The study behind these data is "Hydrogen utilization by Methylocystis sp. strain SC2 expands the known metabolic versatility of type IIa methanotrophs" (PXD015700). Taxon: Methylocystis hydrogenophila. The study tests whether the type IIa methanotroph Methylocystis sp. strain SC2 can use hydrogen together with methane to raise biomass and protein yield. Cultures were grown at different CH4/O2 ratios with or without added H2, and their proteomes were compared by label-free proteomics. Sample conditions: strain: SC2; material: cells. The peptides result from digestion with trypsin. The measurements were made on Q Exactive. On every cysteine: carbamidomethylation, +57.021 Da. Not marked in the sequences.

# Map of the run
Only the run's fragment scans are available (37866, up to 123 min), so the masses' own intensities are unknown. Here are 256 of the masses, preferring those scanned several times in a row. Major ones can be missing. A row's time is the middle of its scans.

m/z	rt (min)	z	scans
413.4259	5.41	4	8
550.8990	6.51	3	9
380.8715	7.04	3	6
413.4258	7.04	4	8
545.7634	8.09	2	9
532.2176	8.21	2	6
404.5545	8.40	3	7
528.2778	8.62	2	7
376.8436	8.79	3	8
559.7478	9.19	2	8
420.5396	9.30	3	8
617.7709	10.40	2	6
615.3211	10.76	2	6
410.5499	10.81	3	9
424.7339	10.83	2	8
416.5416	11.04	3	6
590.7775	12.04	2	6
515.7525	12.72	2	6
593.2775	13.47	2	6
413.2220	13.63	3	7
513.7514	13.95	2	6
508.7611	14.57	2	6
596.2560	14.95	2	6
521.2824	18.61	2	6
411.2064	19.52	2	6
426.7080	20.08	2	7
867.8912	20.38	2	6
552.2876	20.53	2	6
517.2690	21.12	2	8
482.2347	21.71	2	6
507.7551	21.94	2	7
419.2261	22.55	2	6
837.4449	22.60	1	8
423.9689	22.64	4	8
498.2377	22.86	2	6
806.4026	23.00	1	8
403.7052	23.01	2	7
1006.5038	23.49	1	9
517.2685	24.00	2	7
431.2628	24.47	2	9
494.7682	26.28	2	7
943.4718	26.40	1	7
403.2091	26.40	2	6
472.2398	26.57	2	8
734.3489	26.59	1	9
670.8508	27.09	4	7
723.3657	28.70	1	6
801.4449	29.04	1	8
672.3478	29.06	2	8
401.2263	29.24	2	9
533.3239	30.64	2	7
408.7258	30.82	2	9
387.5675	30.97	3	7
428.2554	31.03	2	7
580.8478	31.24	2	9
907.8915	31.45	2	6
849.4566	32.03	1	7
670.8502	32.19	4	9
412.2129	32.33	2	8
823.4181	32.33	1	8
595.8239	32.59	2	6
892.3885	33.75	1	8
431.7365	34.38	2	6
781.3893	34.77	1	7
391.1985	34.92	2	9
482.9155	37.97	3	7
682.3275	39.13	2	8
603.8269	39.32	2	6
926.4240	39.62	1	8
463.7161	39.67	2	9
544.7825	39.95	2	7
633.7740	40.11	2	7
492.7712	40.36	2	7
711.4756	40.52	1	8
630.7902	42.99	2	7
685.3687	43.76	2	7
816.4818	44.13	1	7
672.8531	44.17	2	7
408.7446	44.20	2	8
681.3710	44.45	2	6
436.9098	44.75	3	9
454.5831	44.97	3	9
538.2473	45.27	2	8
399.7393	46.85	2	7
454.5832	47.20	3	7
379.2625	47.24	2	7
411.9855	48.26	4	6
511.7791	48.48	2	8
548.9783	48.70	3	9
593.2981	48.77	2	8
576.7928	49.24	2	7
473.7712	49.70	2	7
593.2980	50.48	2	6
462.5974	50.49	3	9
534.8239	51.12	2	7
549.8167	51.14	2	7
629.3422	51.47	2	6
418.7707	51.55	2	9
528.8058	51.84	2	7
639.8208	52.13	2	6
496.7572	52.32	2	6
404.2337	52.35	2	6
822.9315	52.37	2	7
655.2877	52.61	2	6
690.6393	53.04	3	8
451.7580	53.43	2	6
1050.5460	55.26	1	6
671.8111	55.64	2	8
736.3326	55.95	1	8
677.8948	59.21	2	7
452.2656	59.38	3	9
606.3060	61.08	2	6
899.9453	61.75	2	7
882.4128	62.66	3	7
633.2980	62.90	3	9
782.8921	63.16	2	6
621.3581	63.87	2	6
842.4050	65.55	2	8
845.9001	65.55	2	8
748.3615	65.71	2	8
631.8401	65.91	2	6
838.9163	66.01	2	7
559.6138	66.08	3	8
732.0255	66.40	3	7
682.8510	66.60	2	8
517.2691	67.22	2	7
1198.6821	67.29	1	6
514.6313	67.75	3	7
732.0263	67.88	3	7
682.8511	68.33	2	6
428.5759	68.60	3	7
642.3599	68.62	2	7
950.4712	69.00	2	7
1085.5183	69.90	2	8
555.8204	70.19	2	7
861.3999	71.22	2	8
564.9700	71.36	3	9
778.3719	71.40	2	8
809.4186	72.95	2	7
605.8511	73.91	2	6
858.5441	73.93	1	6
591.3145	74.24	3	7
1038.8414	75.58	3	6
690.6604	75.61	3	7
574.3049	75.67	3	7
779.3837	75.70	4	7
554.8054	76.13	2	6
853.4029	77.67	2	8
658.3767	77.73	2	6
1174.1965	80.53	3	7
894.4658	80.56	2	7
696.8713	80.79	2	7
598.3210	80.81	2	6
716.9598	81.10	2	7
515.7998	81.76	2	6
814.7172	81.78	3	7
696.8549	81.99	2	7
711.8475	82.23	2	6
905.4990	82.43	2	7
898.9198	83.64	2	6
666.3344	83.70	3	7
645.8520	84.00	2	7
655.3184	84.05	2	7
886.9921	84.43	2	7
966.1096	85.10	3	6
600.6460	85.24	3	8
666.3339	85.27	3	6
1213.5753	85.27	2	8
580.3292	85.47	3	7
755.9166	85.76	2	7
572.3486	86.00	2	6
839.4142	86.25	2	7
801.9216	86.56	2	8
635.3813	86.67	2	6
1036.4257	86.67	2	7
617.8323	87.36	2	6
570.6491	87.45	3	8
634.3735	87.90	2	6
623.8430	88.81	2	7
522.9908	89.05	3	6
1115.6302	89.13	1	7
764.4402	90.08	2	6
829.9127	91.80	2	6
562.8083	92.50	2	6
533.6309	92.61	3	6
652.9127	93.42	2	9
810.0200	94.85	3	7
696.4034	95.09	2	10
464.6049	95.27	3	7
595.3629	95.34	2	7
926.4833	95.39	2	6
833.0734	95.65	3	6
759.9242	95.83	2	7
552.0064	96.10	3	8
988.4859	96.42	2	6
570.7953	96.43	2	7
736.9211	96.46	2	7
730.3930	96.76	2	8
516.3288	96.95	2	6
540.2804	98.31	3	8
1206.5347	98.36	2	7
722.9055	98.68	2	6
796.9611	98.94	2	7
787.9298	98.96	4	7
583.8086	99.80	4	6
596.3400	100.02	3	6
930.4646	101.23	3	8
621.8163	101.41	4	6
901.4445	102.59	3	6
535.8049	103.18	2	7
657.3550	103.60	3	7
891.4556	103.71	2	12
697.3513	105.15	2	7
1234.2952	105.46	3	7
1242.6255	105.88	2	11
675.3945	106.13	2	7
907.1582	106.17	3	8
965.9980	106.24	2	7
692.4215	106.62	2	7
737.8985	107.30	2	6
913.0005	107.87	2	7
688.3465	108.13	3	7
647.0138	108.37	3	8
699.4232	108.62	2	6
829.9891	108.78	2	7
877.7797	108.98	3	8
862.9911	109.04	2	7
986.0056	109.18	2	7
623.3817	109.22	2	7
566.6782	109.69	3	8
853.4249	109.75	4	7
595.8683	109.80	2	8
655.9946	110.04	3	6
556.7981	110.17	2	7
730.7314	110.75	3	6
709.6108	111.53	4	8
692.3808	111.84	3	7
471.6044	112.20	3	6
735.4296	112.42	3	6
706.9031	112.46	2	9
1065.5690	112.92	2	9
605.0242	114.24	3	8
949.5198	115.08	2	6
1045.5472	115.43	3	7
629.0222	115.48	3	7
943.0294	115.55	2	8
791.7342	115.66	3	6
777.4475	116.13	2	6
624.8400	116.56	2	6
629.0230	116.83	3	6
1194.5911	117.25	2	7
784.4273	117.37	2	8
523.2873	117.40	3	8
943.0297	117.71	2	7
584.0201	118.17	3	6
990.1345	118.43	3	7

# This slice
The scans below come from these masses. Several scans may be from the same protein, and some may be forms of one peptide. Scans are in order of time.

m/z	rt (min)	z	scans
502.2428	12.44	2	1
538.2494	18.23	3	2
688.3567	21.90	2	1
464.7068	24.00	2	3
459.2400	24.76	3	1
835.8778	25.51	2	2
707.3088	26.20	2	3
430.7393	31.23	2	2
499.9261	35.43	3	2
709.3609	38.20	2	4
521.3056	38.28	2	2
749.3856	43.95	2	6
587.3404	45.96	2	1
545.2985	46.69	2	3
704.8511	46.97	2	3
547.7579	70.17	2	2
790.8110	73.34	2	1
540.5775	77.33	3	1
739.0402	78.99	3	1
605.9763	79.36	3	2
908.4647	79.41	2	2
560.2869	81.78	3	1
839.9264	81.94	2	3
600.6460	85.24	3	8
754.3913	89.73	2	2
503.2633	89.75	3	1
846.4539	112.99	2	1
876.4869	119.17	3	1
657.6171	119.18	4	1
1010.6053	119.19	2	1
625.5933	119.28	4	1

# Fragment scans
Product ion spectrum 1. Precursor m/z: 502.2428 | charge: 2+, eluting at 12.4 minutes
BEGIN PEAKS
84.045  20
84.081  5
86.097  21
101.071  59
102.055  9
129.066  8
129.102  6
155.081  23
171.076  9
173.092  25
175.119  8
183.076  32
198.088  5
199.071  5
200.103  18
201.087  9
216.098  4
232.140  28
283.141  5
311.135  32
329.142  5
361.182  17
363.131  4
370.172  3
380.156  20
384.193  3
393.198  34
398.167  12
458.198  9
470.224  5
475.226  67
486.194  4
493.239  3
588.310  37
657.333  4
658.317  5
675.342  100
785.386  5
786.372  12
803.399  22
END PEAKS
Call: EAQSLNEGR [confident]
Explained peaks: E-H2O immonium at 84.05; L/I immonium at 86.10; Q immonium at 101.07; a1 at 102.06; a2 at 173.09; y1 at 175.12; b2-H2O at 183.08; internal QS-H2O at 198.09; internal AQ at 200.10; b2 at 201.09; internal QS at 216.10; y2 at 232.14; b3-H2O at 311.14; b3 at 329.14; y3 at 361.18; y7-H2O++ at 393.20; b4-H2O at 398.17; y4-NH3 at 458.20; y4 at 475.23; precursor-H2O++ at 493.24; y5 at 588.31; y6-H2O at 657.33; y6-NH3 at 658.32; y6 at 675.34; y7-H2O at 785.39; y7-NH3 at 786.37; y7 at 803.40

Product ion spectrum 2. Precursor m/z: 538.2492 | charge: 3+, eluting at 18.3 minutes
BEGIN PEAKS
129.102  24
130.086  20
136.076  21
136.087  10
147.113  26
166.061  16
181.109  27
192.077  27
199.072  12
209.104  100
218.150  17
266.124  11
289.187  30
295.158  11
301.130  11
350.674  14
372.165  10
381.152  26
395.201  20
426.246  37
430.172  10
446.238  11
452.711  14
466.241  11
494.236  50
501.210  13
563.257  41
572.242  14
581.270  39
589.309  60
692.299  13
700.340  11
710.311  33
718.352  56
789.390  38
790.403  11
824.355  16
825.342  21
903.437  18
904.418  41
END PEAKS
Call: AHGDLSENAEYHAAK [confident]
Explained peaks: y1-H2O at 129.10; y1-NH3 at 130.09; Y immonium at 136.08; y1 at 147.11; a2 at 181.11; b2 at 209.10; y2 at 218.15; b3 at 266.12; y3 at 289.19; y5++ at 295.16; internal YH at 301.13; y6-H2O++ at 350.67; internal YHA at 372.17; b4 at 381.15; y7++ at 395.20; y4 at 426.25; internal EYH at 430.17; a5 at 466.24; b5 at 494.24; internal AEYH at 501.21; b6-H2O at 563.26; b6 at 581.27; y5 at 589.31; b7-H2O at 692.30; y6-H2O at 700.34; b7 at 710.31; y6 at 718.35; y7 at 789.39; b8 at 824.36; y8 at 903.44

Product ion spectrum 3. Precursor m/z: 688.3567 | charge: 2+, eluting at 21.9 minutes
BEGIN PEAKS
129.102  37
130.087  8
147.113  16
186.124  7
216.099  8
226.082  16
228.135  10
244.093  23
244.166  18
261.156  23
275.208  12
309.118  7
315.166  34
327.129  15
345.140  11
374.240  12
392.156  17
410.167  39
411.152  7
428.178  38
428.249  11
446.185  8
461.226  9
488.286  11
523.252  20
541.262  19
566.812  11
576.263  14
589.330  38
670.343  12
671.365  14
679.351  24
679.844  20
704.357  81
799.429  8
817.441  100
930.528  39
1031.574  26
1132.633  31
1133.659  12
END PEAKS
Call: ENTTIIDGAGEKK [confident]
Explained peaks: y1-H2O at 129.10; y1-NH3 at 130.09; y1 at 147.11; a2 at 216.10; b2-H2O at 226.08; b2 at 244.09; y2 at 275.21; internal GEK at 315.17; b3-H2O at 327.13; b3 at 345.14; b4-H2O at 428.18; b4 at 446.19; b5-H2O at 541.26; y11++ at 566.81; y6 at 589.33; precursor-H2O++ at 679.35; precursor-NH3++ at 679.84; y7 at 704.36; y8-H2O at 799.43; y8 at 817.44; y9 at 930.53; y10 at 1031.57

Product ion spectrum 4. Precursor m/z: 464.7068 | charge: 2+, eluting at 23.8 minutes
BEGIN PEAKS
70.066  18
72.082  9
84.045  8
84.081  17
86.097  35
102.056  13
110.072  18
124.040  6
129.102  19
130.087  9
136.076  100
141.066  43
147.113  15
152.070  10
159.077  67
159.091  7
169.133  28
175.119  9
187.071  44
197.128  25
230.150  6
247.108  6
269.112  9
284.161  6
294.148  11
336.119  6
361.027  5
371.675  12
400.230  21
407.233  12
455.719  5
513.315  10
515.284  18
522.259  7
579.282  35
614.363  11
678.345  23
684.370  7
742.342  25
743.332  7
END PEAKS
Call: GEYGDLM[+15.9949]K [confident]
Explained peaks: E-H2O immonium at 84.05; K-NH3 immonium at 84.08; L/I immonium at 86.10; E immonium at 102.06; y1-H2O at 129.10; y1-NH3 at 130.09; Y immonium at 136.08; y1 at 147.11; a2 at 159.08; b2 at 187.07; y2-CH4SO at 230.15; y2 at 294.15; internal YGD at 336.12; y6++ at 371.68; y3 at 407.23; y5-CH4SO at 515.28; y4 at 522.26; y5 at 579.28; y6-CH4SO at 678.35; y6 at 742.34

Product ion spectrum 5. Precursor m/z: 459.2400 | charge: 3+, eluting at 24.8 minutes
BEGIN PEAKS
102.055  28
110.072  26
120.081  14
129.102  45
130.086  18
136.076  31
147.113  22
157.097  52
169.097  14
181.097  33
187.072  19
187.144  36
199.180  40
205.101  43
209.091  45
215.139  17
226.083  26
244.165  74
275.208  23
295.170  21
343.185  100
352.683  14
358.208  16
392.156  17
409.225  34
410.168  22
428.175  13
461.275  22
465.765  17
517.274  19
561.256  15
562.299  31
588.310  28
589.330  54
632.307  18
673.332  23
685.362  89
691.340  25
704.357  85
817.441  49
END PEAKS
The same neutral mass as scan 3, at another charge, but 3 min later. Recurring here: scan 3's y1, y2, y6, y7 and y8.
Call: ENTTIIDGAGEKK [confident]
Explained peaks: a1 at 102.06; y1-H2O at 129.10; y1-NH3 at 130.09; y1 at 147.11; b2-H2O at 226.08; y2 at 275.21; y6++ at 295.17; y7++ at 352.68; y8++ at 409.23; b4-H2O at 428.18; y4 at 461.28; y9++ at 465.77; y6 at 589.33; y7 at 704.36; y8 at 817.44

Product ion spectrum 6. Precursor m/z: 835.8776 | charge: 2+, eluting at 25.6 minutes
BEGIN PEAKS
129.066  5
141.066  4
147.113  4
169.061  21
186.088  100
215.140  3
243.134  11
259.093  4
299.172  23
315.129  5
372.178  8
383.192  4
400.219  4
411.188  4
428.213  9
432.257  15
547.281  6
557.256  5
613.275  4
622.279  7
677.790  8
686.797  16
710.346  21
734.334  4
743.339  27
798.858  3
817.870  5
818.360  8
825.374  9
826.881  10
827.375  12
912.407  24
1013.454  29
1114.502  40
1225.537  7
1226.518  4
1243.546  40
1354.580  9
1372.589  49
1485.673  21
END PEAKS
Call: GQIEETTSDYDREK [confident]
Explained peaks: y1 at 147.11; b2-NH3 at 169.06; b2 at 186.09; internal IE-CO at 215.14; internal IE at 243.13; internal EE at 259.09; b3 at 299.17; internal IEE at 372.18; a4 at 400.22; b4-NH3 at 411.19; b4 at 428.21; y3 at 432.26; y4 at 547.28; b5 at 557.26; y10-H2O++ at 613.28; y10++ at 622.28; y11-H2O++ at 677.79; y11++ at 686.80; y5 at 710.35; y12-H2O++ at 734.33; y12++ at 743.34; y13-NH3++ at 798.86; y6 at 825.37; precursor-H2O++ at 826.88; y7 at 912.41; y8 at 1013.45; y9 at 1114.50; y10-H2O at 1225.54; y10-NH3 at 1226.52; y10 at 1243.55; y11-H2O at 1354.58; y11 at 1372.59; y12 at 1485.67

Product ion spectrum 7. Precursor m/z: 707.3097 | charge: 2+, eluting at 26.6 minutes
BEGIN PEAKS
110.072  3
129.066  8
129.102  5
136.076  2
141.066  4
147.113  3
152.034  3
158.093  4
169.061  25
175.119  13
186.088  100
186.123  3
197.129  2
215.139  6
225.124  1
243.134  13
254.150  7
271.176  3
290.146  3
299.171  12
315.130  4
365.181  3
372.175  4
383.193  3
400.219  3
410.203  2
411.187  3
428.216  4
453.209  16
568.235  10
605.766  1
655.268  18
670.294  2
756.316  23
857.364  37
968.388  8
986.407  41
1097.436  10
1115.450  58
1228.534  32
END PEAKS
Compared with scan 6, the neutral mass is about 257.14 Da lighter. Recurring here: scan 6's b2, b3 and b4. Shifted by that mass: that scan's y3 to 175.12 (y1 here), y4 to 290.15 (y2 here), y5 to 453.21 (y3 here), y6 to 568.24 (y4 here), y7 to 655.27 (y5 here).
Call: GQIEETTSDYDR [confident]
Explained peaks: Y immonium at 136.08; a2 at 158.09; b2-NH3 at 169.06; y1 at 175.12; b2 at 186.09; internal IE-CO at 215.14; internal IE-H2O at 225.12; internal IE at 243.13; a3 at 271.18; y2 at 290.15; b3 at 299.17; internal IEE at 372.18; a4 at 400.22; b4-H2O at 410.20; b4-NH3 at 411.19; b4 at 428.22; y3 at 453.21; y4 at 568.24; y10-H2O++ at 605.77; y5 at 655.27; y6 at 756.32; y7 at 857.36; y8-H2O at 968.39; y8 at 986.41; y9-H2O at 1097.44; y9 at 1115.45; y10 at 1228.53

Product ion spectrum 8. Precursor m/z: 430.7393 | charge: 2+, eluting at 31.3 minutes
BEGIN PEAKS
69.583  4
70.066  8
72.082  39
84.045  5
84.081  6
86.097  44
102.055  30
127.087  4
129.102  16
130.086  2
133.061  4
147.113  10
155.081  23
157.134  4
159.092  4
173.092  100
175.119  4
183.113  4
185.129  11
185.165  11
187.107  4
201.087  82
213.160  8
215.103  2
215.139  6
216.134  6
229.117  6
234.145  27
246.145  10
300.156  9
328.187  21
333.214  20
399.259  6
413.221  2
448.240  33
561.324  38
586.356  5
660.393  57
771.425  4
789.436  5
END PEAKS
Call: AEVIDVSK [confident]
Explained peaks: V immonium at 72.08; E-H2O immonium at 84.05; K-NH3 immonium at 84.08; L/I immonium at 86.10; E immonium at 102.06; y1-H2O at 129.10; y1-NH3 at 130.09; y1 at 147.11; a2 at 173.09; internal VI-CO at 185.17; internal VS at 187.11; b2 at 201.09; internal VI at 213.16; internal DV at 215.10; y2-H2O at 216.13; internal EV at 229.12; y2 at 234.15; b3 at 300.16; internal VID at 328.19; y3 at 333.21; y4 at 448.24; y5 at 561.32; y6 at 660.39; y7-H2O at 771.43; y7 at 789.44

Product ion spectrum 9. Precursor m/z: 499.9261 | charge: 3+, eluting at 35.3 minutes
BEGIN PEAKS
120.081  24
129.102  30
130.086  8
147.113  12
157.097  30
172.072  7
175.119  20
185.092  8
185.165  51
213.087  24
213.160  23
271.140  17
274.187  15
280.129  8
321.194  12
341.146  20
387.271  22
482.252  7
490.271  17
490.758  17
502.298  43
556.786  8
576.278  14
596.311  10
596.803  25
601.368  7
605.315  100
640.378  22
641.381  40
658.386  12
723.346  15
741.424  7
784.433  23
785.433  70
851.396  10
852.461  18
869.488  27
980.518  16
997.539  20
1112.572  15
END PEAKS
Call: VGNPDQQTGVDIVR [confident]
Explained peaks: a2 at 129.10; b2 at 157.10; internal GN at 172.07; y1 at 175.12; internal PD-CO at 185.09; internal IV-CO at 185.17; internal PD at 213.09; internal IV at 213.16; b3 at 271.14; y2 at 274.19; internal PDQ at 341.15; y3 at 387.27; y4 at 502.30; y10-H2O++ at 556.79; y5 at 601.37; y11-H2O++ at 605.32; y6-H2O at 640.38; y6 at 658.39; y7-H2O at 741.42; y8-H2O at 869.49; y9-H2O at 997.54; y10-H2O at 1112.57

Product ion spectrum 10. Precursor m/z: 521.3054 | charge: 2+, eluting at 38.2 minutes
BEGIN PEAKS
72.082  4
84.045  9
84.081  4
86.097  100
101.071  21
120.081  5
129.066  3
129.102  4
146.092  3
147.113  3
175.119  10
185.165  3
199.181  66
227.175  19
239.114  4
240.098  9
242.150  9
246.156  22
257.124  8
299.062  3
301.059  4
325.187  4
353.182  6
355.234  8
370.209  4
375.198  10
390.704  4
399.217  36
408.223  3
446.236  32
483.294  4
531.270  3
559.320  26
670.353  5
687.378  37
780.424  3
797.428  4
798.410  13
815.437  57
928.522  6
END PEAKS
Call: IIQQIAEAR [confident]
Explained peaks: E-H2O immonium at 84.05; L/I immonium at 86.10; Q immonium at 101.07; y1 at 175.12; a2 at 199.18; b2 at 227.18; internal IQ at 242.15; y2 at 246.16; internal QQ at 257.12; b3 at 355.23; internal IQQ at 370.21; y3 at 375.20; y7-H2O++ at 399.22; y7++ at 408.22; y4 at 446.24; b4 at 483.29; y5 at 559.32; y6-NH3 at 670.35; y6 at 687.38; y7-H2O at 797.43; y7-NH3 at 798.41; y7 at 815.44; y8 at 928.52

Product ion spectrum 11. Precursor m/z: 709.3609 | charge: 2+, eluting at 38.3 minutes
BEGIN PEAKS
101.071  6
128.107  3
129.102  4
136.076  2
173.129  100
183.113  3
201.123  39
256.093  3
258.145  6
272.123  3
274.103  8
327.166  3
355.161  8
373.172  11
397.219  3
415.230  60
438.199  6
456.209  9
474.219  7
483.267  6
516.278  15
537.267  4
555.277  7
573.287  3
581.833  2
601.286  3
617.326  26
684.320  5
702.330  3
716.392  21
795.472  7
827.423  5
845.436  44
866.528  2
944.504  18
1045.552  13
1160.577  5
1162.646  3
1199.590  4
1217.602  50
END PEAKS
Call: TVGDTVEVTTPGGGK [confident]
Explained peaks: y1-H2O at 129.10; a2 at 173.13; b2-H2O at 183.11; b2 at 201.12; internal GDT-H2O at 256.09; b3 at 258.15; internal VGD at 272.12; internal GDT at 274.10; b4-H2O at 355.16; b4 at 373.17; y5 at 415.23; b5-H2O at 456.21; b5 at 474.22; y6 at 516.28; b6-H2O at 555.28; b6 at 573.29; y7 at 617.33; b7-H2O at 684.32; b7 at 702.33; y8 at 716.39; y9-H2O at 827.42; y9 at 845.44; y10 at 944.50; y11 at 1045.55; y12 at 1160.58; y13-H2O at 1199.59; y13 at 1217.60

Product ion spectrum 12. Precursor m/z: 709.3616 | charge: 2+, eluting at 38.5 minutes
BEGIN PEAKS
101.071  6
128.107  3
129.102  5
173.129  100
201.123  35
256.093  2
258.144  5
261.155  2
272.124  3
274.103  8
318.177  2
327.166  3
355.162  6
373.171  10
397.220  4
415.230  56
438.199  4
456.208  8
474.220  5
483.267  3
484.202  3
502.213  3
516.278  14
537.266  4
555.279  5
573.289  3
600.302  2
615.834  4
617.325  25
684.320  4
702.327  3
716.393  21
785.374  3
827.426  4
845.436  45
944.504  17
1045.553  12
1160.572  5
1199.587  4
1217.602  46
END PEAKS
The same precursor as scan 11 and at about the same time. The peaks in common include that scan's y6, y7, y8, y9, y10, y11, y12 and y13.
Call: TVGDTVEVTTPGGGK [confident]
Explained peaks: y1-H2O at 129.10; a2 at 173.13; b2 at 201.12; internal GDT-H2O at 256.09; b3 at 258.14; y3 at 261.16; internal VGD at 272.12; internal GDT at 274.10; y4 at 318.18; b4-H2O at 355.16; b4 at 373.17; y5 at 415.23; b5-H2O at 456.21; b5 at 474.22; y6 at 516.28; b6-H2O at 555.28; b6 at 573.29; y7-NH3 at 600.30; y7 at 617.33; b7-H2O at 684.32; b7 at 702.33; y8 at 716.39; y9-H2O at 827.43; y9 at 845.44; y10 at 944.50; y11 at 1045.55; y12 at 1160.57; y13-H2O at 1199.59; y13 at 1217.60

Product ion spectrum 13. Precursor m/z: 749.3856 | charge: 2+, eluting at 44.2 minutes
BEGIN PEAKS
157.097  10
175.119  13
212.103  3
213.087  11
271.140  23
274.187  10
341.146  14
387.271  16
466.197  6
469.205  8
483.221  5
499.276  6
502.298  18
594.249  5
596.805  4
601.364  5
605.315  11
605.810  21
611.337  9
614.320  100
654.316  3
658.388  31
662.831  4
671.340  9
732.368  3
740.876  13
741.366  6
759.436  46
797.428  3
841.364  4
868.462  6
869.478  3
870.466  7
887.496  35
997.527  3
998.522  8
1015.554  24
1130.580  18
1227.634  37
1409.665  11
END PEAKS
Same neutral mass as scan 9, in a different charge state, but 9 min later. Shared peaks include that scan's b2, b3, y1, y2, y3, y4, y5 and y6.
Call: VGNPDQQTGVDIVR [confident]
Explained peaks: b2 at 157.10; y1 at 175.12; internal NP at 212.10; internal PD at 213.09; b3 at 271.14; y2 at 274.19; internal PDQ at 341.15; y3 at 387.27; b5-NH3 at 466.20; internal PDQQ at 469.21; b5 at 483.22; y9-H2O++ at 499.28; y4 at 502.30; b6-NH3 at 594.25; y5 at 601.36; y11-H2O++ at 605.32; y11-NH3++ at 605.81; y11++ at 614.32; y6 at 658.39; y12-NH3++ at 662.83; y12++ at 671.34; precursor-NH3++ at 740.88; y7 at 759.44; y8-H2O at 869.48; y8-NH3 at 870.47; y8 at 887.50; y9-NH3 at 998.52; y9 at 1015.55; y10 at 1130.58; y11 at 1227.63

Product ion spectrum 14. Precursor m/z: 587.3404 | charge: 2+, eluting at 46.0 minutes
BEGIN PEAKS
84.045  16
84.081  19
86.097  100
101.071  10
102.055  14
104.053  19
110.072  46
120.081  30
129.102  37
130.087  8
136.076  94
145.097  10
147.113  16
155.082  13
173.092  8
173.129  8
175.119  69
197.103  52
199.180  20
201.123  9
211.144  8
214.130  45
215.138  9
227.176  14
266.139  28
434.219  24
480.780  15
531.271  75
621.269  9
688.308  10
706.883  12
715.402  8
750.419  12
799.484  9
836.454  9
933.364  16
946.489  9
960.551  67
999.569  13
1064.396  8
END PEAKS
Call: GRPLYLVAER [fairly confident]
Explained peaks: E-H2O immonium at 84.05; L/I immonium at 86.10; E immonium at 102.06; Y immonium at 136.08; y1 at 175.12; b2-NH3 at 197.10; internal PL at 211.14; b2 at 214.13; y8++ at 480.78; y6 at 750.42; b7 at 799.48; y8 at 960.55; b9 at 999.57

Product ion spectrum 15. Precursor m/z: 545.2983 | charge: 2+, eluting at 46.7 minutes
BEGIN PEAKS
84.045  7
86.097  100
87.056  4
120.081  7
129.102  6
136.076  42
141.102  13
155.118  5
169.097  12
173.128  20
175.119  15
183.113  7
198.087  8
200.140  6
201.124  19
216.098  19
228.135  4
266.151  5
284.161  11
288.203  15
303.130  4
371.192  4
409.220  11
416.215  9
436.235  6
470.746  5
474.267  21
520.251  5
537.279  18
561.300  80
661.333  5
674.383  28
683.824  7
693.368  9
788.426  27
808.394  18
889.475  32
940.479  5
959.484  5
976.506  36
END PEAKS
Call: ISTNISGELR [confident]
Explained peaks: E-H2O immonium at 84.05; L/I immonium at 86.10; N immonium at 87.06; a2 at 173.13; y1 at 175.12; b2-H2O at 183.11; internal TN-H2O at 198.09; internal NI-CO at 200.14; b2 at 201.12; internal TN at 216.10; internal NI at 228.14; b3-H2O at 284.16; y2 at 288.20; internal STN at 303.13; b4 at 416.22; y8-H2O++ at 436.24; y4 at 474.27; y5 at 561.30; y6 at 674.38; y7 at 788.43; y8 at 889.48; y9-NH3 at 959.48; y9 at 976.51
Probably co-isolated: APPPPGGSYDGVQSFR, 3+, precursor 544.60. Ions: b2 at 169.10; b3 at 266.15; y3 at 409.22; y4 at 537.28; b8 at 661.33; y6 at 693.37; y7 at 808.39

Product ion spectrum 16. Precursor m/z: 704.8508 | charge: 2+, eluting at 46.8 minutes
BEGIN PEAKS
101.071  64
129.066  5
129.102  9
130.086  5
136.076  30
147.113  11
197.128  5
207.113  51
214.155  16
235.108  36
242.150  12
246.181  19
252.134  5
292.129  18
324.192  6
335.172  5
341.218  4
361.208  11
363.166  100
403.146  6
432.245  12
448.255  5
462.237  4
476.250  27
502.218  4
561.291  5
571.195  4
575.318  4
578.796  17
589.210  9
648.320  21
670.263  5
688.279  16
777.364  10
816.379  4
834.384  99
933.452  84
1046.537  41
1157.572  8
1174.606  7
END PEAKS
Call: AYQIVGESEADVK [confident]
Explained peaks: Q immonium at 101.07; y1-H2O at 129.10; y1-NH3 at 130.09; Y immonium at 136.08; y1 at 147.11; a2 at 207.11; internal QI-CO at 214.16; b2 at 235.11; internal QI at 242.15; y2 at 246.18; internal YQ at 292.13; a3 at 335.17; internal QIV at 341.22; y3 at 361.21; b3 at 363.17; internal GESE at 403.15; y4 at 432.25; a4 at 448.26; b4 at 476.25; y5 at 561.29; b5 at 575.32; y11-H2O++ at 578.80; y6 at 648.32; y7 at 777.36; y8-H2O at 816.38; y8 at 834.38; y9 at 933.45; y10 at 1046.54; y11-NH3 at 1157.57; y11 at 1174.61

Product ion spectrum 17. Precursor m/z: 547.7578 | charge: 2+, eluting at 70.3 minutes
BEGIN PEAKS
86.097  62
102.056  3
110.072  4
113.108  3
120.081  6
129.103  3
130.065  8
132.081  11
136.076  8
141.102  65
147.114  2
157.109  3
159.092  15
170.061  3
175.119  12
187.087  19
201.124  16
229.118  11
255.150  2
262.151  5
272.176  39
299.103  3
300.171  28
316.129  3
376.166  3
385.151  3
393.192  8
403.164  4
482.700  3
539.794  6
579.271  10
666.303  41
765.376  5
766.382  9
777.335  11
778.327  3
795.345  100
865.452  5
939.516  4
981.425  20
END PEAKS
Call: LWESWMSR [confident]
Explained peaks: L/I immonium at 86.10; E immonium at 102.06; y1-H2O at 157.11; W immonium at 159.09; y1 at 175.12; y2 at 262.15; a2 at 272.18; b2 at 300.17; internal WE at 316.13; y3-NH3 at 376.17; internal WES-H2O at 385.15; y3 at 393.19; internal WES at 403.16; y7-NH3++ at 482.70; y4 at 579.27; y5 at 666.30; y6-H2O at 777.34; y6 at 795.35; y7 at 981.43

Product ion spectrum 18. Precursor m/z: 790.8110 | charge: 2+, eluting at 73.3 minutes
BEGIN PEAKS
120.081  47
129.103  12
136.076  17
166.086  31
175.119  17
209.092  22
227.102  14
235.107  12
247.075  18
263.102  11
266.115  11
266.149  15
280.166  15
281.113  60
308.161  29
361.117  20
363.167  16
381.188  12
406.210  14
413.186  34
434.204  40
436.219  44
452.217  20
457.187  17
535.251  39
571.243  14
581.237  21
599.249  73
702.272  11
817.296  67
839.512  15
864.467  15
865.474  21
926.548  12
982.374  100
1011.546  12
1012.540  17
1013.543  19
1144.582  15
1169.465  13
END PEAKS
Call: EGPPSMPGGGGMGGMDF [fairly confident]
Explained peaks: F immonium at 120.08; y1 at 166.09; y2-H2O at 263.10; b3-H2O at 266.12; y2 at 281.11; internal GGMD at 361.12; b4-H2O at 363.17; internal PPSM at 413.19; internal PGGGGM at 457.19; b6-H2O at 581.24; b6 at 599.25; y11 at 982.37; b14 at 1169.47

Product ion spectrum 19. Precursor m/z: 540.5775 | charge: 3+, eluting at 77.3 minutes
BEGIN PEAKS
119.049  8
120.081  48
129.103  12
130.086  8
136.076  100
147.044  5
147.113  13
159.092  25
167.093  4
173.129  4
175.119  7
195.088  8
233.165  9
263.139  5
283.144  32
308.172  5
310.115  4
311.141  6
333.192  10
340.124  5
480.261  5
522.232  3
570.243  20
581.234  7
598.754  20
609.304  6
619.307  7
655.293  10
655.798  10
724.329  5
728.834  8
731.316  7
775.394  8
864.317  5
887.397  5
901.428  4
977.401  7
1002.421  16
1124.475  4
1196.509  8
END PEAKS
Call: YFIGHDYDEFWK [confident]
Explained peaks: F immonium at 120.08; y1-H2O at 129.10; y1-NH3 at 130.09; Y immonium at 136.08; y1 at 147.11; W immonium at 159.09; internal GH-CO at 167.09; internal GH at 195.09; a2 at 283.14; internal IGH at 308.17; internal GHD at 310.12; b2 at 311.14; y2 at 333.19; y3 at 480.26; y8++ at 570.24; y9++ at 598.75; y4 at 609.30; y10++ at 655.29; y10++ isotope at 655.80; y5 at 724.33; y11++ at 728.83; y6 at 887.40; y7 at 1002.42; y9 at 1196.51

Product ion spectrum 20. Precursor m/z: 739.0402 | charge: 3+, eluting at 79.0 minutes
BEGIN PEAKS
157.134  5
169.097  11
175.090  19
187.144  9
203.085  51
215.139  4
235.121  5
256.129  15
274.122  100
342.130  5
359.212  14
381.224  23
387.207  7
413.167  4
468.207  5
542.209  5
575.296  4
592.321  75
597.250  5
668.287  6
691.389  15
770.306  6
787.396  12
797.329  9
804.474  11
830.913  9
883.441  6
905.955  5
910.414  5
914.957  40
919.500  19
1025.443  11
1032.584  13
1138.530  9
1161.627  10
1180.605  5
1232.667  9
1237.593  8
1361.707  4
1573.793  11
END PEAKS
Call: MAALPASPDEAELDLVPNPHK [confident]
Explained peaks: internal PA at 169.10; a2 at 175.09; b2 at 203.09; internal PH at 235.12; internal PAS at 256.13; b3 at 274.12; internal PDE at 342.13; a4 at 359.21; y3 at 381.22; b4 at 387.21; internal PDEA at 413.17; internal PASPD at 468.21; internal PDEAE at 542.21; y5-NH3 at 575.30; y5 at 592.32; internal PASPDE at 597.25; y6 at 691.39; y14++ at 787.40; y7 at 804.47; y15++ at 830.91; y17-H2O++ at 905.96; y17++ at 914.96; y8 at 919.50; y9 at 1032.58; y10 at 1161.63; y11 at 1232.67; y12 at 1361.71; y14 at 1573.79

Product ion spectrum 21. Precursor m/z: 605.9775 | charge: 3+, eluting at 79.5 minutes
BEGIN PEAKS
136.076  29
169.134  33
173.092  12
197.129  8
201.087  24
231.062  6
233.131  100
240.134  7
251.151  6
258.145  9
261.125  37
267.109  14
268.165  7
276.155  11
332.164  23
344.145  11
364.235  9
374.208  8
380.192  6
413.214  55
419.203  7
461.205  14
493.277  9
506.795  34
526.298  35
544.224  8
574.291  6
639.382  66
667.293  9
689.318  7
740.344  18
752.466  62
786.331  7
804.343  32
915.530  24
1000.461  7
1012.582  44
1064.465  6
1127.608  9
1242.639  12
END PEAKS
Call: M[+15.9949]IAELDDPYILIHEK [confident]
Explained peaks: Y immonium at 136.08; internal AE-CO at 173.09; b2-CH4SO at 197.13; internal AE at 201.09; internal DD at 231.06; a2 at 233.13; internal IH at 251.15; y2-H2O at 258.15; b2 at 261.13; internal HE at 267.11; b3-CH4SO at 268.17; y2 at 276.16; b3 at 332.16; internal LDD at 344.15; internal LIH at 364.24; internal PYI at 374.21; internal IHE at 380.19; y3 at 413.21; b4 at 461.21; internal LIHE at 493.28; y8++ at 506.80; y4 at 526.30; b5 at 574.29; y5 at 639.38; b6 at 689.32; b7-CH4SO at 740.34; y6 at 752.47; b7-H2O at 786.33; b7 at 804.34; y7 at 915.53; b9-CH4SO at 1000.46; y8 at 1012.58; b9 at 1064.47; y9 at 1127.61; y10 at 1242.64

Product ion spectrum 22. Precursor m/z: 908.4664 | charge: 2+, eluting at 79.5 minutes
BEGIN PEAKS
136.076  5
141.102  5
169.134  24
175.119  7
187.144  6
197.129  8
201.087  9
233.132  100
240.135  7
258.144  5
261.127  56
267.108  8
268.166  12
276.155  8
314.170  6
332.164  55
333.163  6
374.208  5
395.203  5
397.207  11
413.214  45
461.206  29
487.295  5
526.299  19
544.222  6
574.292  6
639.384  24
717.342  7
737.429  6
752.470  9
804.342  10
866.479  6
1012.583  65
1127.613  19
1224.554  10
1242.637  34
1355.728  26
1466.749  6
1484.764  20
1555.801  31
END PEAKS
Same neutral mass as scan 21, at another charge and at about the same time. The peaks in common include that scan's y2, y3, y4, y5, y6, y8, y9 and y10.
Call: M[+15.9949]IAELDDPYILIHEK [confident]
Explained peaks: Y immonium at 136.08; b2-CH4SO at 197.13; internal AE at 201.09; a2 at 233.13; y2-H2O at 258.14; b2 at 261.13; internal HE at 267.11; b3-CH4SO at 268.17; y2 at 276.16; internal IAE at 314.17; b3 at 332.16; internal PYI at 374.21; y3-H2O at 395.20; b4-CH4SO at 397.21; y3 at 413.21; b4 at 461.21; internal PYIL at 487.30; y4 at 526.30; b5 at 574.29; y5 at 639.38; y6 at 752.47; b7 at 804.34; y8 at 1012.58; y9 at 1127.61; y10 at 1242.64; y11 at 1355.73; y12-H2O at 1466.75; y12 at 1484.76; y13 at 1555.80

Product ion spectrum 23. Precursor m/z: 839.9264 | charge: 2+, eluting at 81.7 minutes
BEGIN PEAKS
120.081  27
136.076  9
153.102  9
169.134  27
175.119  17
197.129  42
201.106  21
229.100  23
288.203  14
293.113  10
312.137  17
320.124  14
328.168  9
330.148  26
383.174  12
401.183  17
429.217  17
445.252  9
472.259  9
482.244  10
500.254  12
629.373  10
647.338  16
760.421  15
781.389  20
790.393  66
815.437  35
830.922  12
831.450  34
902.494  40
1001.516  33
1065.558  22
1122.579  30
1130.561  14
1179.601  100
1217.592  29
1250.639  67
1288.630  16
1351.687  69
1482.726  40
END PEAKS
Call: VPMTAGGYAALTEELR [confident]
Explained peaks: Y immonium at 136.08; a2 at 169.13; y1 at 175.12; b2 at 197.13; internal PM-CO at 201.11; internal PM at 229.10; y2 at 288.20; internal PMT-H2O at 312.14; b3 at 328.17; internal PMT at 330.15; internal PMTA at 401.18; b4 at 429.22; a5 at 472.26; b5-H2O at 482.24; b5 at 500.25; y5 at 647.34; y6 at 760.42; y15-H2O++ at 781.39; y15++ at 790.39; precursor-H2O++ at 830.92; y7 at 831.45; y8 at 902.49; y9 at 1065.56; y10 at 1122.58; y11 at 1179.60; y12 at 1250.64; y13 at 1351.69; y14 at 1482.73

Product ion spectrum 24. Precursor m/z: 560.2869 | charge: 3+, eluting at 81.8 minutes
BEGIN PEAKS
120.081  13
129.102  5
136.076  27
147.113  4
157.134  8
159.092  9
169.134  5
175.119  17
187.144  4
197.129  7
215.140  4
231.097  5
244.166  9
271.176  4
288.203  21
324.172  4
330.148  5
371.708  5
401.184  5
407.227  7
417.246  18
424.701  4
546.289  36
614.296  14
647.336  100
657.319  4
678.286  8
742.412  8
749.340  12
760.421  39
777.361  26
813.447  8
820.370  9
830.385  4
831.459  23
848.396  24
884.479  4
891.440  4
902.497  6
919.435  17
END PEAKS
The same neutral mass as scan 23, at another charge and at about the same time. The peaks in common include that scan's b2, y1, y2, y5, y6, y7 and y8.
Call: VPMTAGGYAALTEELR [confident]
Explained peaks: Y immonium at 136.08; a2 at 169.13; y1 at 175.12; internal LT-CO at 187.14; b2 at 197.13; internal LT at 215.14; internal TE at 231.10; y2-NH3 at 271.18; y2 at 288.20; y5++ at 324.17; internal PMT at 330.15; y6-H2O++ at 371.71; internal PMTA at 401.18; y7-H2O++ at 407.23; y3 at 417.25; y4 at 546.29; b7 at 614.30; y5 at 647.34; y6-H2O at 742.41; y6 at 760.42; b8 at 777.36; y7-H2O at 813.45; b9-H2O at 830.39; y7 at 831.46; b9 at 848.40; y8-H2O at 884.48; a10 at 891.44; y8 at 902.50; b10 at 919.44

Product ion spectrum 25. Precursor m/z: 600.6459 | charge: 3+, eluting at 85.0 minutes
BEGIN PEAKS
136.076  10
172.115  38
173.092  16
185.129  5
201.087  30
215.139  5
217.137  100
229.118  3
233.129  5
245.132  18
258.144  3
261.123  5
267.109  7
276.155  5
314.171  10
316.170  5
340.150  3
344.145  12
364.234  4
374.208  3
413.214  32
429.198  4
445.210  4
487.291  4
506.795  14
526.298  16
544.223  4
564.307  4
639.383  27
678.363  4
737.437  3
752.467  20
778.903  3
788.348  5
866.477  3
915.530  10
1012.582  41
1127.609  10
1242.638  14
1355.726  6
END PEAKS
Compared with scan 21, the neutral mass is about 15.99 Da lighter. Recurring here: that scan's y4, y5, y6, y7, y8, y8++, y9 and y10. Moved by the same mass: scan 21's b2 to 245.13, b3 to 316.17, b4 to 445.21, b7 to 788.35.
Call: MIAELDDPYILIHEK [confident]
Explained peaks: Y immonium at 136.08; internal AE-CO at 173.09; internal IA at 185.13; internal AE at 201.09; a2 at 217.14; internal LD at 229.12; internal PY-CO at 233.13; b2 at 245.13; y2-H2O at 258.14; internal PY at 261.12; internal HE at 267.11; y2 at 276.16; internal IAE at 314.17; b3 at 316.17; internal LDD at 344.15; internal LIH at 364.23; internal PYI at 374.21; y3 at 413.21; internal AELD at 429.20; b4 at 445.21; internal PYIL at 487.29; y8++ at 506.80; y4 at 526.30; y9++ at 564.31; y5 at 639.38; y11++ at 678.36; internal PYILIH at 737.44; y6 at 752.47; b7 at 788.35; y7 at 915.53; y8 at 1012.58; y9 at 1127.61; y10 at 1242.64; y11 at 1355.73

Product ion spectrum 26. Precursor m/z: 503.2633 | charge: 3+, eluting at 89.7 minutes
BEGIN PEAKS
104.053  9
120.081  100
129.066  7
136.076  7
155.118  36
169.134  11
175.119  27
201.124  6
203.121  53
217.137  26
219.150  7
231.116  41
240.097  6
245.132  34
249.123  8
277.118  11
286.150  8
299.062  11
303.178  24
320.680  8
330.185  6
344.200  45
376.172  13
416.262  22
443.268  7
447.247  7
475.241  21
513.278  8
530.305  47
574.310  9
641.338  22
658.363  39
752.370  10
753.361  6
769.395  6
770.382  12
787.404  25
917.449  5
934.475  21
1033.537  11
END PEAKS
Call: VMLMVFEQNLQR [confident]
Explained peaks: M immonium at 104.05; F immonium at 120.08; y1 at 175.12; a2 at 203.12; internal ML-CO at 217.14; b2 at 231.12; internal ML at 245.13; internal FE-CO at 249.12; internal FE at 277.12; y2-NH3 at 286.15; y2 at 303.18; b3 at 344.20; internal MLM at 376.17; y3 at 416.26; a4 at 447.25; b4 at 475.24; y4-NH3 at 513.28; y4 at 530.31; b5 at 574.31; y5-NH3 at 641.34; y5 at 658.36; y6-H2O at 769.40; y6-NH3 at 770.38; y6 at 787.40; y7-NH3 at 917.45; y7 at 934.48; y8 at 1033.54

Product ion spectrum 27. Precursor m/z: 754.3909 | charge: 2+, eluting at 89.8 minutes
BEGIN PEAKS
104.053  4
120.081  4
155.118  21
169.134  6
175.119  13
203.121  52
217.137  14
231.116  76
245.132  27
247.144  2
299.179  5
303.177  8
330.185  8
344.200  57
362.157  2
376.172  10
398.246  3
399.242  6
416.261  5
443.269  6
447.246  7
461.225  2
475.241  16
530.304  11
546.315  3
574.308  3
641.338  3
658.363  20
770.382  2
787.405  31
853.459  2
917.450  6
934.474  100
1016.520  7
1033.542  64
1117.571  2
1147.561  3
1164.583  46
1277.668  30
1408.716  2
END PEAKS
The same neutral mass as scan 26, at another charge and at about the same time. Shared peaks include that scan's y1, y2, y3, y4, y5, y6, y7 and y8.
Call: VMLMVFEQNLQR [confident]
Explained peaks: M immonium at 104.05; F immonium at 120.08; y1 at 175.12; a2 at 203.12; internal ML-CO at 217.14; b2 at 231.12; internal ML at 245.13; internal VF at 247.14; y2 at 303.18; b3 at 344.20; internal MLM at 376.17; y3 at 416.26; a4 at 447.25; b4 at 475.24; y4 at 530.30; a5 at 546.32; b5 at 574.31; y5-NH3 at 641.34; y5 at 658.36; y6-NH3 at 770.38; y6 at 787.41; y7-NH3 at 917.45; y7 at 934.47; y8-NH3 at 1016.52; y8 at 1033.54; y9-NH3 at 1147.56; y9 at 1164.58; y10 at 1277.67; y11 at 1408.72

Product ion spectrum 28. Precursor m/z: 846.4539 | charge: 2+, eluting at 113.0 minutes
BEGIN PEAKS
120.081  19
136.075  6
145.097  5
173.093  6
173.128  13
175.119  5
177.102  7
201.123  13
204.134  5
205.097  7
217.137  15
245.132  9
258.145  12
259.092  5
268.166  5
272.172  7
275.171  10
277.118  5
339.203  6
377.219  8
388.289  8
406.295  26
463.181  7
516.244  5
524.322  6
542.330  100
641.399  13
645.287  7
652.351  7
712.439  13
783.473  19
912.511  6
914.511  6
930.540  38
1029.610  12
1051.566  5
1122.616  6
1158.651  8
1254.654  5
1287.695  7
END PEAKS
Call: SLGFEEVFAAVPGLAGK [confident]
Explained peaks: F immonium at 120.08; a2 at 173.13; internal GF-CO at 177.10; b2 at 201.12; y2 at 204.13; internal GF at 205.10; b3 at 258.15; internal EE at 259.09; internal AVP at 268.17; y3 at 275.17; internal FE at 277.12; internal AAVP at 339.20; internal GFEE at 463.18; b5-H2O at 516.24; y6 at 542.33; y7 at 641.40; b6-H2O at 645.29; y8 at 712.44; y9 at 783.47; y10 at 930.54; y11 at 1029.61; y12 at 1158.65; y13 at 1287.70

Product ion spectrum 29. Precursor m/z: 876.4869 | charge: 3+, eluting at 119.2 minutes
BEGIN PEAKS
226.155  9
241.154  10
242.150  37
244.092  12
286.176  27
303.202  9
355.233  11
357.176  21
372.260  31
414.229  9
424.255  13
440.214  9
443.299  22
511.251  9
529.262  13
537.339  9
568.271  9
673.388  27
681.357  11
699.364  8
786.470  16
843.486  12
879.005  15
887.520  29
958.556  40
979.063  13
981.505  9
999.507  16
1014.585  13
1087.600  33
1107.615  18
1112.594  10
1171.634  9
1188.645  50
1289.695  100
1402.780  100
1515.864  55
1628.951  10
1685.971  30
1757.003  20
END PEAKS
Call: TALQDAASIAGLIITTEATITEAPKK [confident]
Explained peaks: internal PK at 226.16; internal LQ at 242.15; internal QD at 244.09; b3 at 286.18; y3-NH3 at 355.23; internal LQD at 357.18; y3 at 372.26; y4 at 443.30; b5-H2O at 511.25; b5 at 529.26; y6 at 673.39; y7 at 786.47; y16++ at 843.49; y17++ at 879.01; y8 at 887.52; y9 at 958.56; y19++ at 979.06; b11-H2O at 981.51; b11 at 999.51; y20++ at 1014.59; y10 at 1087.60; y22++ at 1107.62; b12 at 1112.59; y23++ at 1171.63; y11 at 1188.65; y12 at 1289.70; y13 at 1402.78; y14 at 1515.86; y15 at 1628.95; y16 at 1685.97; y17 at 1757.00

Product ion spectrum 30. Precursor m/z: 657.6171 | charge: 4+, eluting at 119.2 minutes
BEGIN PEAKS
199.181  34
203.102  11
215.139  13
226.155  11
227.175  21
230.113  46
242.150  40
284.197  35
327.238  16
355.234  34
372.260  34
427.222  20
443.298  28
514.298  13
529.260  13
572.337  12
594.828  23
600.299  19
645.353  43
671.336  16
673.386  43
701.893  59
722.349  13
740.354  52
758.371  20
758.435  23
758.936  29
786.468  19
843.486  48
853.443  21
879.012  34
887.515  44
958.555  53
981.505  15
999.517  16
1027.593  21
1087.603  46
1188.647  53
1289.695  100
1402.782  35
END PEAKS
Same neutral mass as scan 29, in a different charge state and at about the same time. Shared peaks include that scan's y8, y9, y10, y11, y12, y13, y16++ and y17++.
Call: TALQDAASIAGLIITTEATITEAPKK [confident]
Explained peaks: internal LI-CO at 199.18; internal TT at 203.10; internal IT at 215.14; internal PK at 226.16; internal LI at 227.18; internal AAS at 230.11; internal LQ at 242.15; internal GLI at 284.20; y3-NH3 at 355.23; y3 at 372.26; y4 at 443.30; b5 at 529.26; y5 at 572.34; y11++ at 594.83; b6 at 600.30; y12++ at 645.35; b7 at 671.34; y6 at 673.39; y13++ at 701.89; b8-H2O at 740.35; b8 at 758.37; y14++ at 758.44; y14++ isotope at 758.94; y7 at 786.47; y16++ at 843.49; b9-H2O at 853.44; y17++ at 879.01; y8 at 887.52; y9 at 958.56; b11-H2O at 981.51; b11 at 999.52; y10 at 1087.60; y11 at 1188.65; y12 at 1289.70; y13 at 1402.78

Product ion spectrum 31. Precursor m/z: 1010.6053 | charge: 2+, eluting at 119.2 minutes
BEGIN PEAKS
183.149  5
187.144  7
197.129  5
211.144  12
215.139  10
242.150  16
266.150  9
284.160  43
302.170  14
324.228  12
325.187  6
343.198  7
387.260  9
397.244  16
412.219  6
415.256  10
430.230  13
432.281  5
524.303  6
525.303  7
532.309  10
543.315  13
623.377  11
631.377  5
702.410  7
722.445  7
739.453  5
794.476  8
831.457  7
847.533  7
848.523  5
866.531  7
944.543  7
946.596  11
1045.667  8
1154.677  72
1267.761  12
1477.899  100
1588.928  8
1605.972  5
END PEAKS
Call: LSTLQPLLPILEAVVQTGK [confident]
Explained peaks: internal PL-CO at 183.15; internal TL-CO at 187.14; internal TL-H2O at 197.13; internal PL at 211.14; internal TL at 215.14; internal LQ at 242.15; b3-H2O at 284.16; b3 at 302.17; internal PLL at 324.23; internal TLQ-H2O at 325.19; internal TLQ at 343.20; a4 at 387.26; b4-H2O at 397.24; b4 at 415.26; internal STLQ at 430.23; b5-H2O at 525.30; y5 at 532.31; b5 at 543.32; internal PILEAV at 623.38; y6 at 631.38; y7 at 702.41; y14++ at 739.45; y15-H2O++ at 794.48; y8 at 831.46; b8-H2O at 848.52; b8 at 866.53; y9 at 944.54; y11 at 1154.68; y12 at 1267.76; y14 at 1477.90; y15-NH3 at 1588.93; y15 at 1605.97

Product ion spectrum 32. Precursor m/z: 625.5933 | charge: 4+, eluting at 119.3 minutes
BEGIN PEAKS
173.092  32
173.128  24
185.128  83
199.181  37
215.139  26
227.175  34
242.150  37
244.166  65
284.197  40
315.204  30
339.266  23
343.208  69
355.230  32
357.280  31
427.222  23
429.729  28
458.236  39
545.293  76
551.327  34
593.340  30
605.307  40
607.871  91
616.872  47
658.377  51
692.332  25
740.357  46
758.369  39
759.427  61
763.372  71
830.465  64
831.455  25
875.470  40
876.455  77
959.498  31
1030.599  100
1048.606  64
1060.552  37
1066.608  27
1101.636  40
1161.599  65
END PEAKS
Relative to scan 29, this peptide measures about 128.09 Da lighter. Moved by the same mass: that scan's y3 to 244.17 (y2 here), y4 to 315.20 (y3 here), y6 to 545.29 (y5 here), y7 to 658.38 (y6 here), y8 to 759.43 (y7 here).
Call: TALQDAASIAGLIITTEATITEAPK [fairly confident]
Explained peaks: b2 at 173.09; internal IAG at 242.15; y2 at 244.17; internal GLI at 284.20; y3 at 315.20; y4-NH3 at 427.22; y5 at 545.29; y6 at 658.38; b8-H2O at 740.36; b8 at 758.37; y7 at 759.43; y8 at 830.47; y9 at 959.50; y10 at 1060.55; y11 at 1161.60

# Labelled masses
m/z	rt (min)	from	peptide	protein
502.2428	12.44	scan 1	EAQSLNEGR	greA
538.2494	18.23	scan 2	AHGDLSENAEYHAAK	greA
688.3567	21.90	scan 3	ENTTIIDGAGEKK	groL
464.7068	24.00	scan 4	GEYGDLM[+15.9949]K	groL
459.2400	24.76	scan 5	ENTTIIDGAGEKK	groL
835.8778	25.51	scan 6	GQIEETTSDYDREK	groL
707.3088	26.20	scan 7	GQIEETTSDYDR	groL
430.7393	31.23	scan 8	AEVIDVSK	greA
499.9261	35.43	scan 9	VGNPDQQTGVDIVR	groL
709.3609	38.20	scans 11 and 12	TVGDTVEVTTPGGGK	greA
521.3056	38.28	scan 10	IIQQIAEAR	greA
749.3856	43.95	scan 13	VGNPDQQTGVDIVR	groL
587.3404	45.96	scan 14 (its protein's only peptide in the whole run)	GRPLYLVAER	a variant or close relative of Glycosyltransferase family 2 protein (A0ABX6EKZ2) (rests on one peptide)
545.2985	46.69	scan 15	ISTNISGELR	Tyrosinase family protein (A0ABX6ECD1)
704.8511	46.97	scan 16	AYQIVGESEADVK	a variant or close relative of greA
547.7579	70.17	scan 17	LWESWMSR	Tyrosinase family protein (A0ABX6ECD1)
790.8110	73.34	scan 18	EGPPSMPGGGGMGGMDF	groL
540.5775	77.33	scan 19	YFIGHDYDEFWK	NADH-quinone oxidoreductase subunit L (A0A3G8M357)
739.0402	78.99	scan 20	MAALPASPDEAELDLVPNPHK	queF
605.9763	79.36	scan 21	M[+15.9949]IAELDDPYILIHEK	groL
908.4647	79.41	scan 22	M[+15.9949]IAELDDPYILIHEK	groL
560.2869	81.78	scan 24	VPMTAGGYAALTEELR	greA
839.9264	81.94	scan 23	VPMTAGGYAALTEELR	greA
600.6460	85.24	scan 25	MIAELDDPYILIHEK	groL
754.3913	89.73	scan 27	VMLMVFEQNLQR	Tyrosinase family protein (A0ABX6ECD1)
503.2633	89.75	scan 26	VMLMVFEQNLQR	Tyrosinase family protein (A0ABX6ECD1)
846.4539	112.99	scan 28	SLGFEEVFAAVPGLAGK	NADH-quinone oxidoreductase subunit L (A0A3G8M357)
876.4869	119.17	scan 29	TALQDAASIAGLIITTEATITEAPKK	groL
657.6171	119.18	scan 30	TALQDAASIAGLIITTEATITEAPKK	groL
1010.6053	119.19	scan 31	LSTLQPLLPILEAVVQTGK	groL
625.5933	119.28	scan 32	TALQDAASIAGLIITTEATITEAPK	groL

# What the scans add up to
- Scans 1, 2, 8, 10, 11, 12, 16, 23 and 24: 7 peptides of Transcription elongation factor GreA (greA, A0A3G8M3I6, Methylocystis rosea) or of its close relatives.
- Scans 3, 4, 5, 6, 7, 9, 13, 18, 21, 22, 25, 29, 30, 31 and 32: 10 peptides of Chaperonin GroEL (groL, A0ABX6EJM1, Methylocystis rosea). These scans cover residues 211-225, 227-245, 328-340, 351-364, 431-444, 484-491 and 503-545 of its 545 residues.
- Scans 15, 17, 26 and 27: 3 peptides of Tyrosinase family protein (F7D13_00450, A0ABX6ECD1, Methylocystis rosea). These scans cover residues 87-98, 160-169 and 264-271 of its 321 residues.
- Scans 19 and 28: 2 peptides of NADH-quinone oxidoreductase subunit L (EHO51_00580, A0A3G8M357, Methylocystis rosea). These scans cover residues 192-208 and 522-533 of its 680 residues.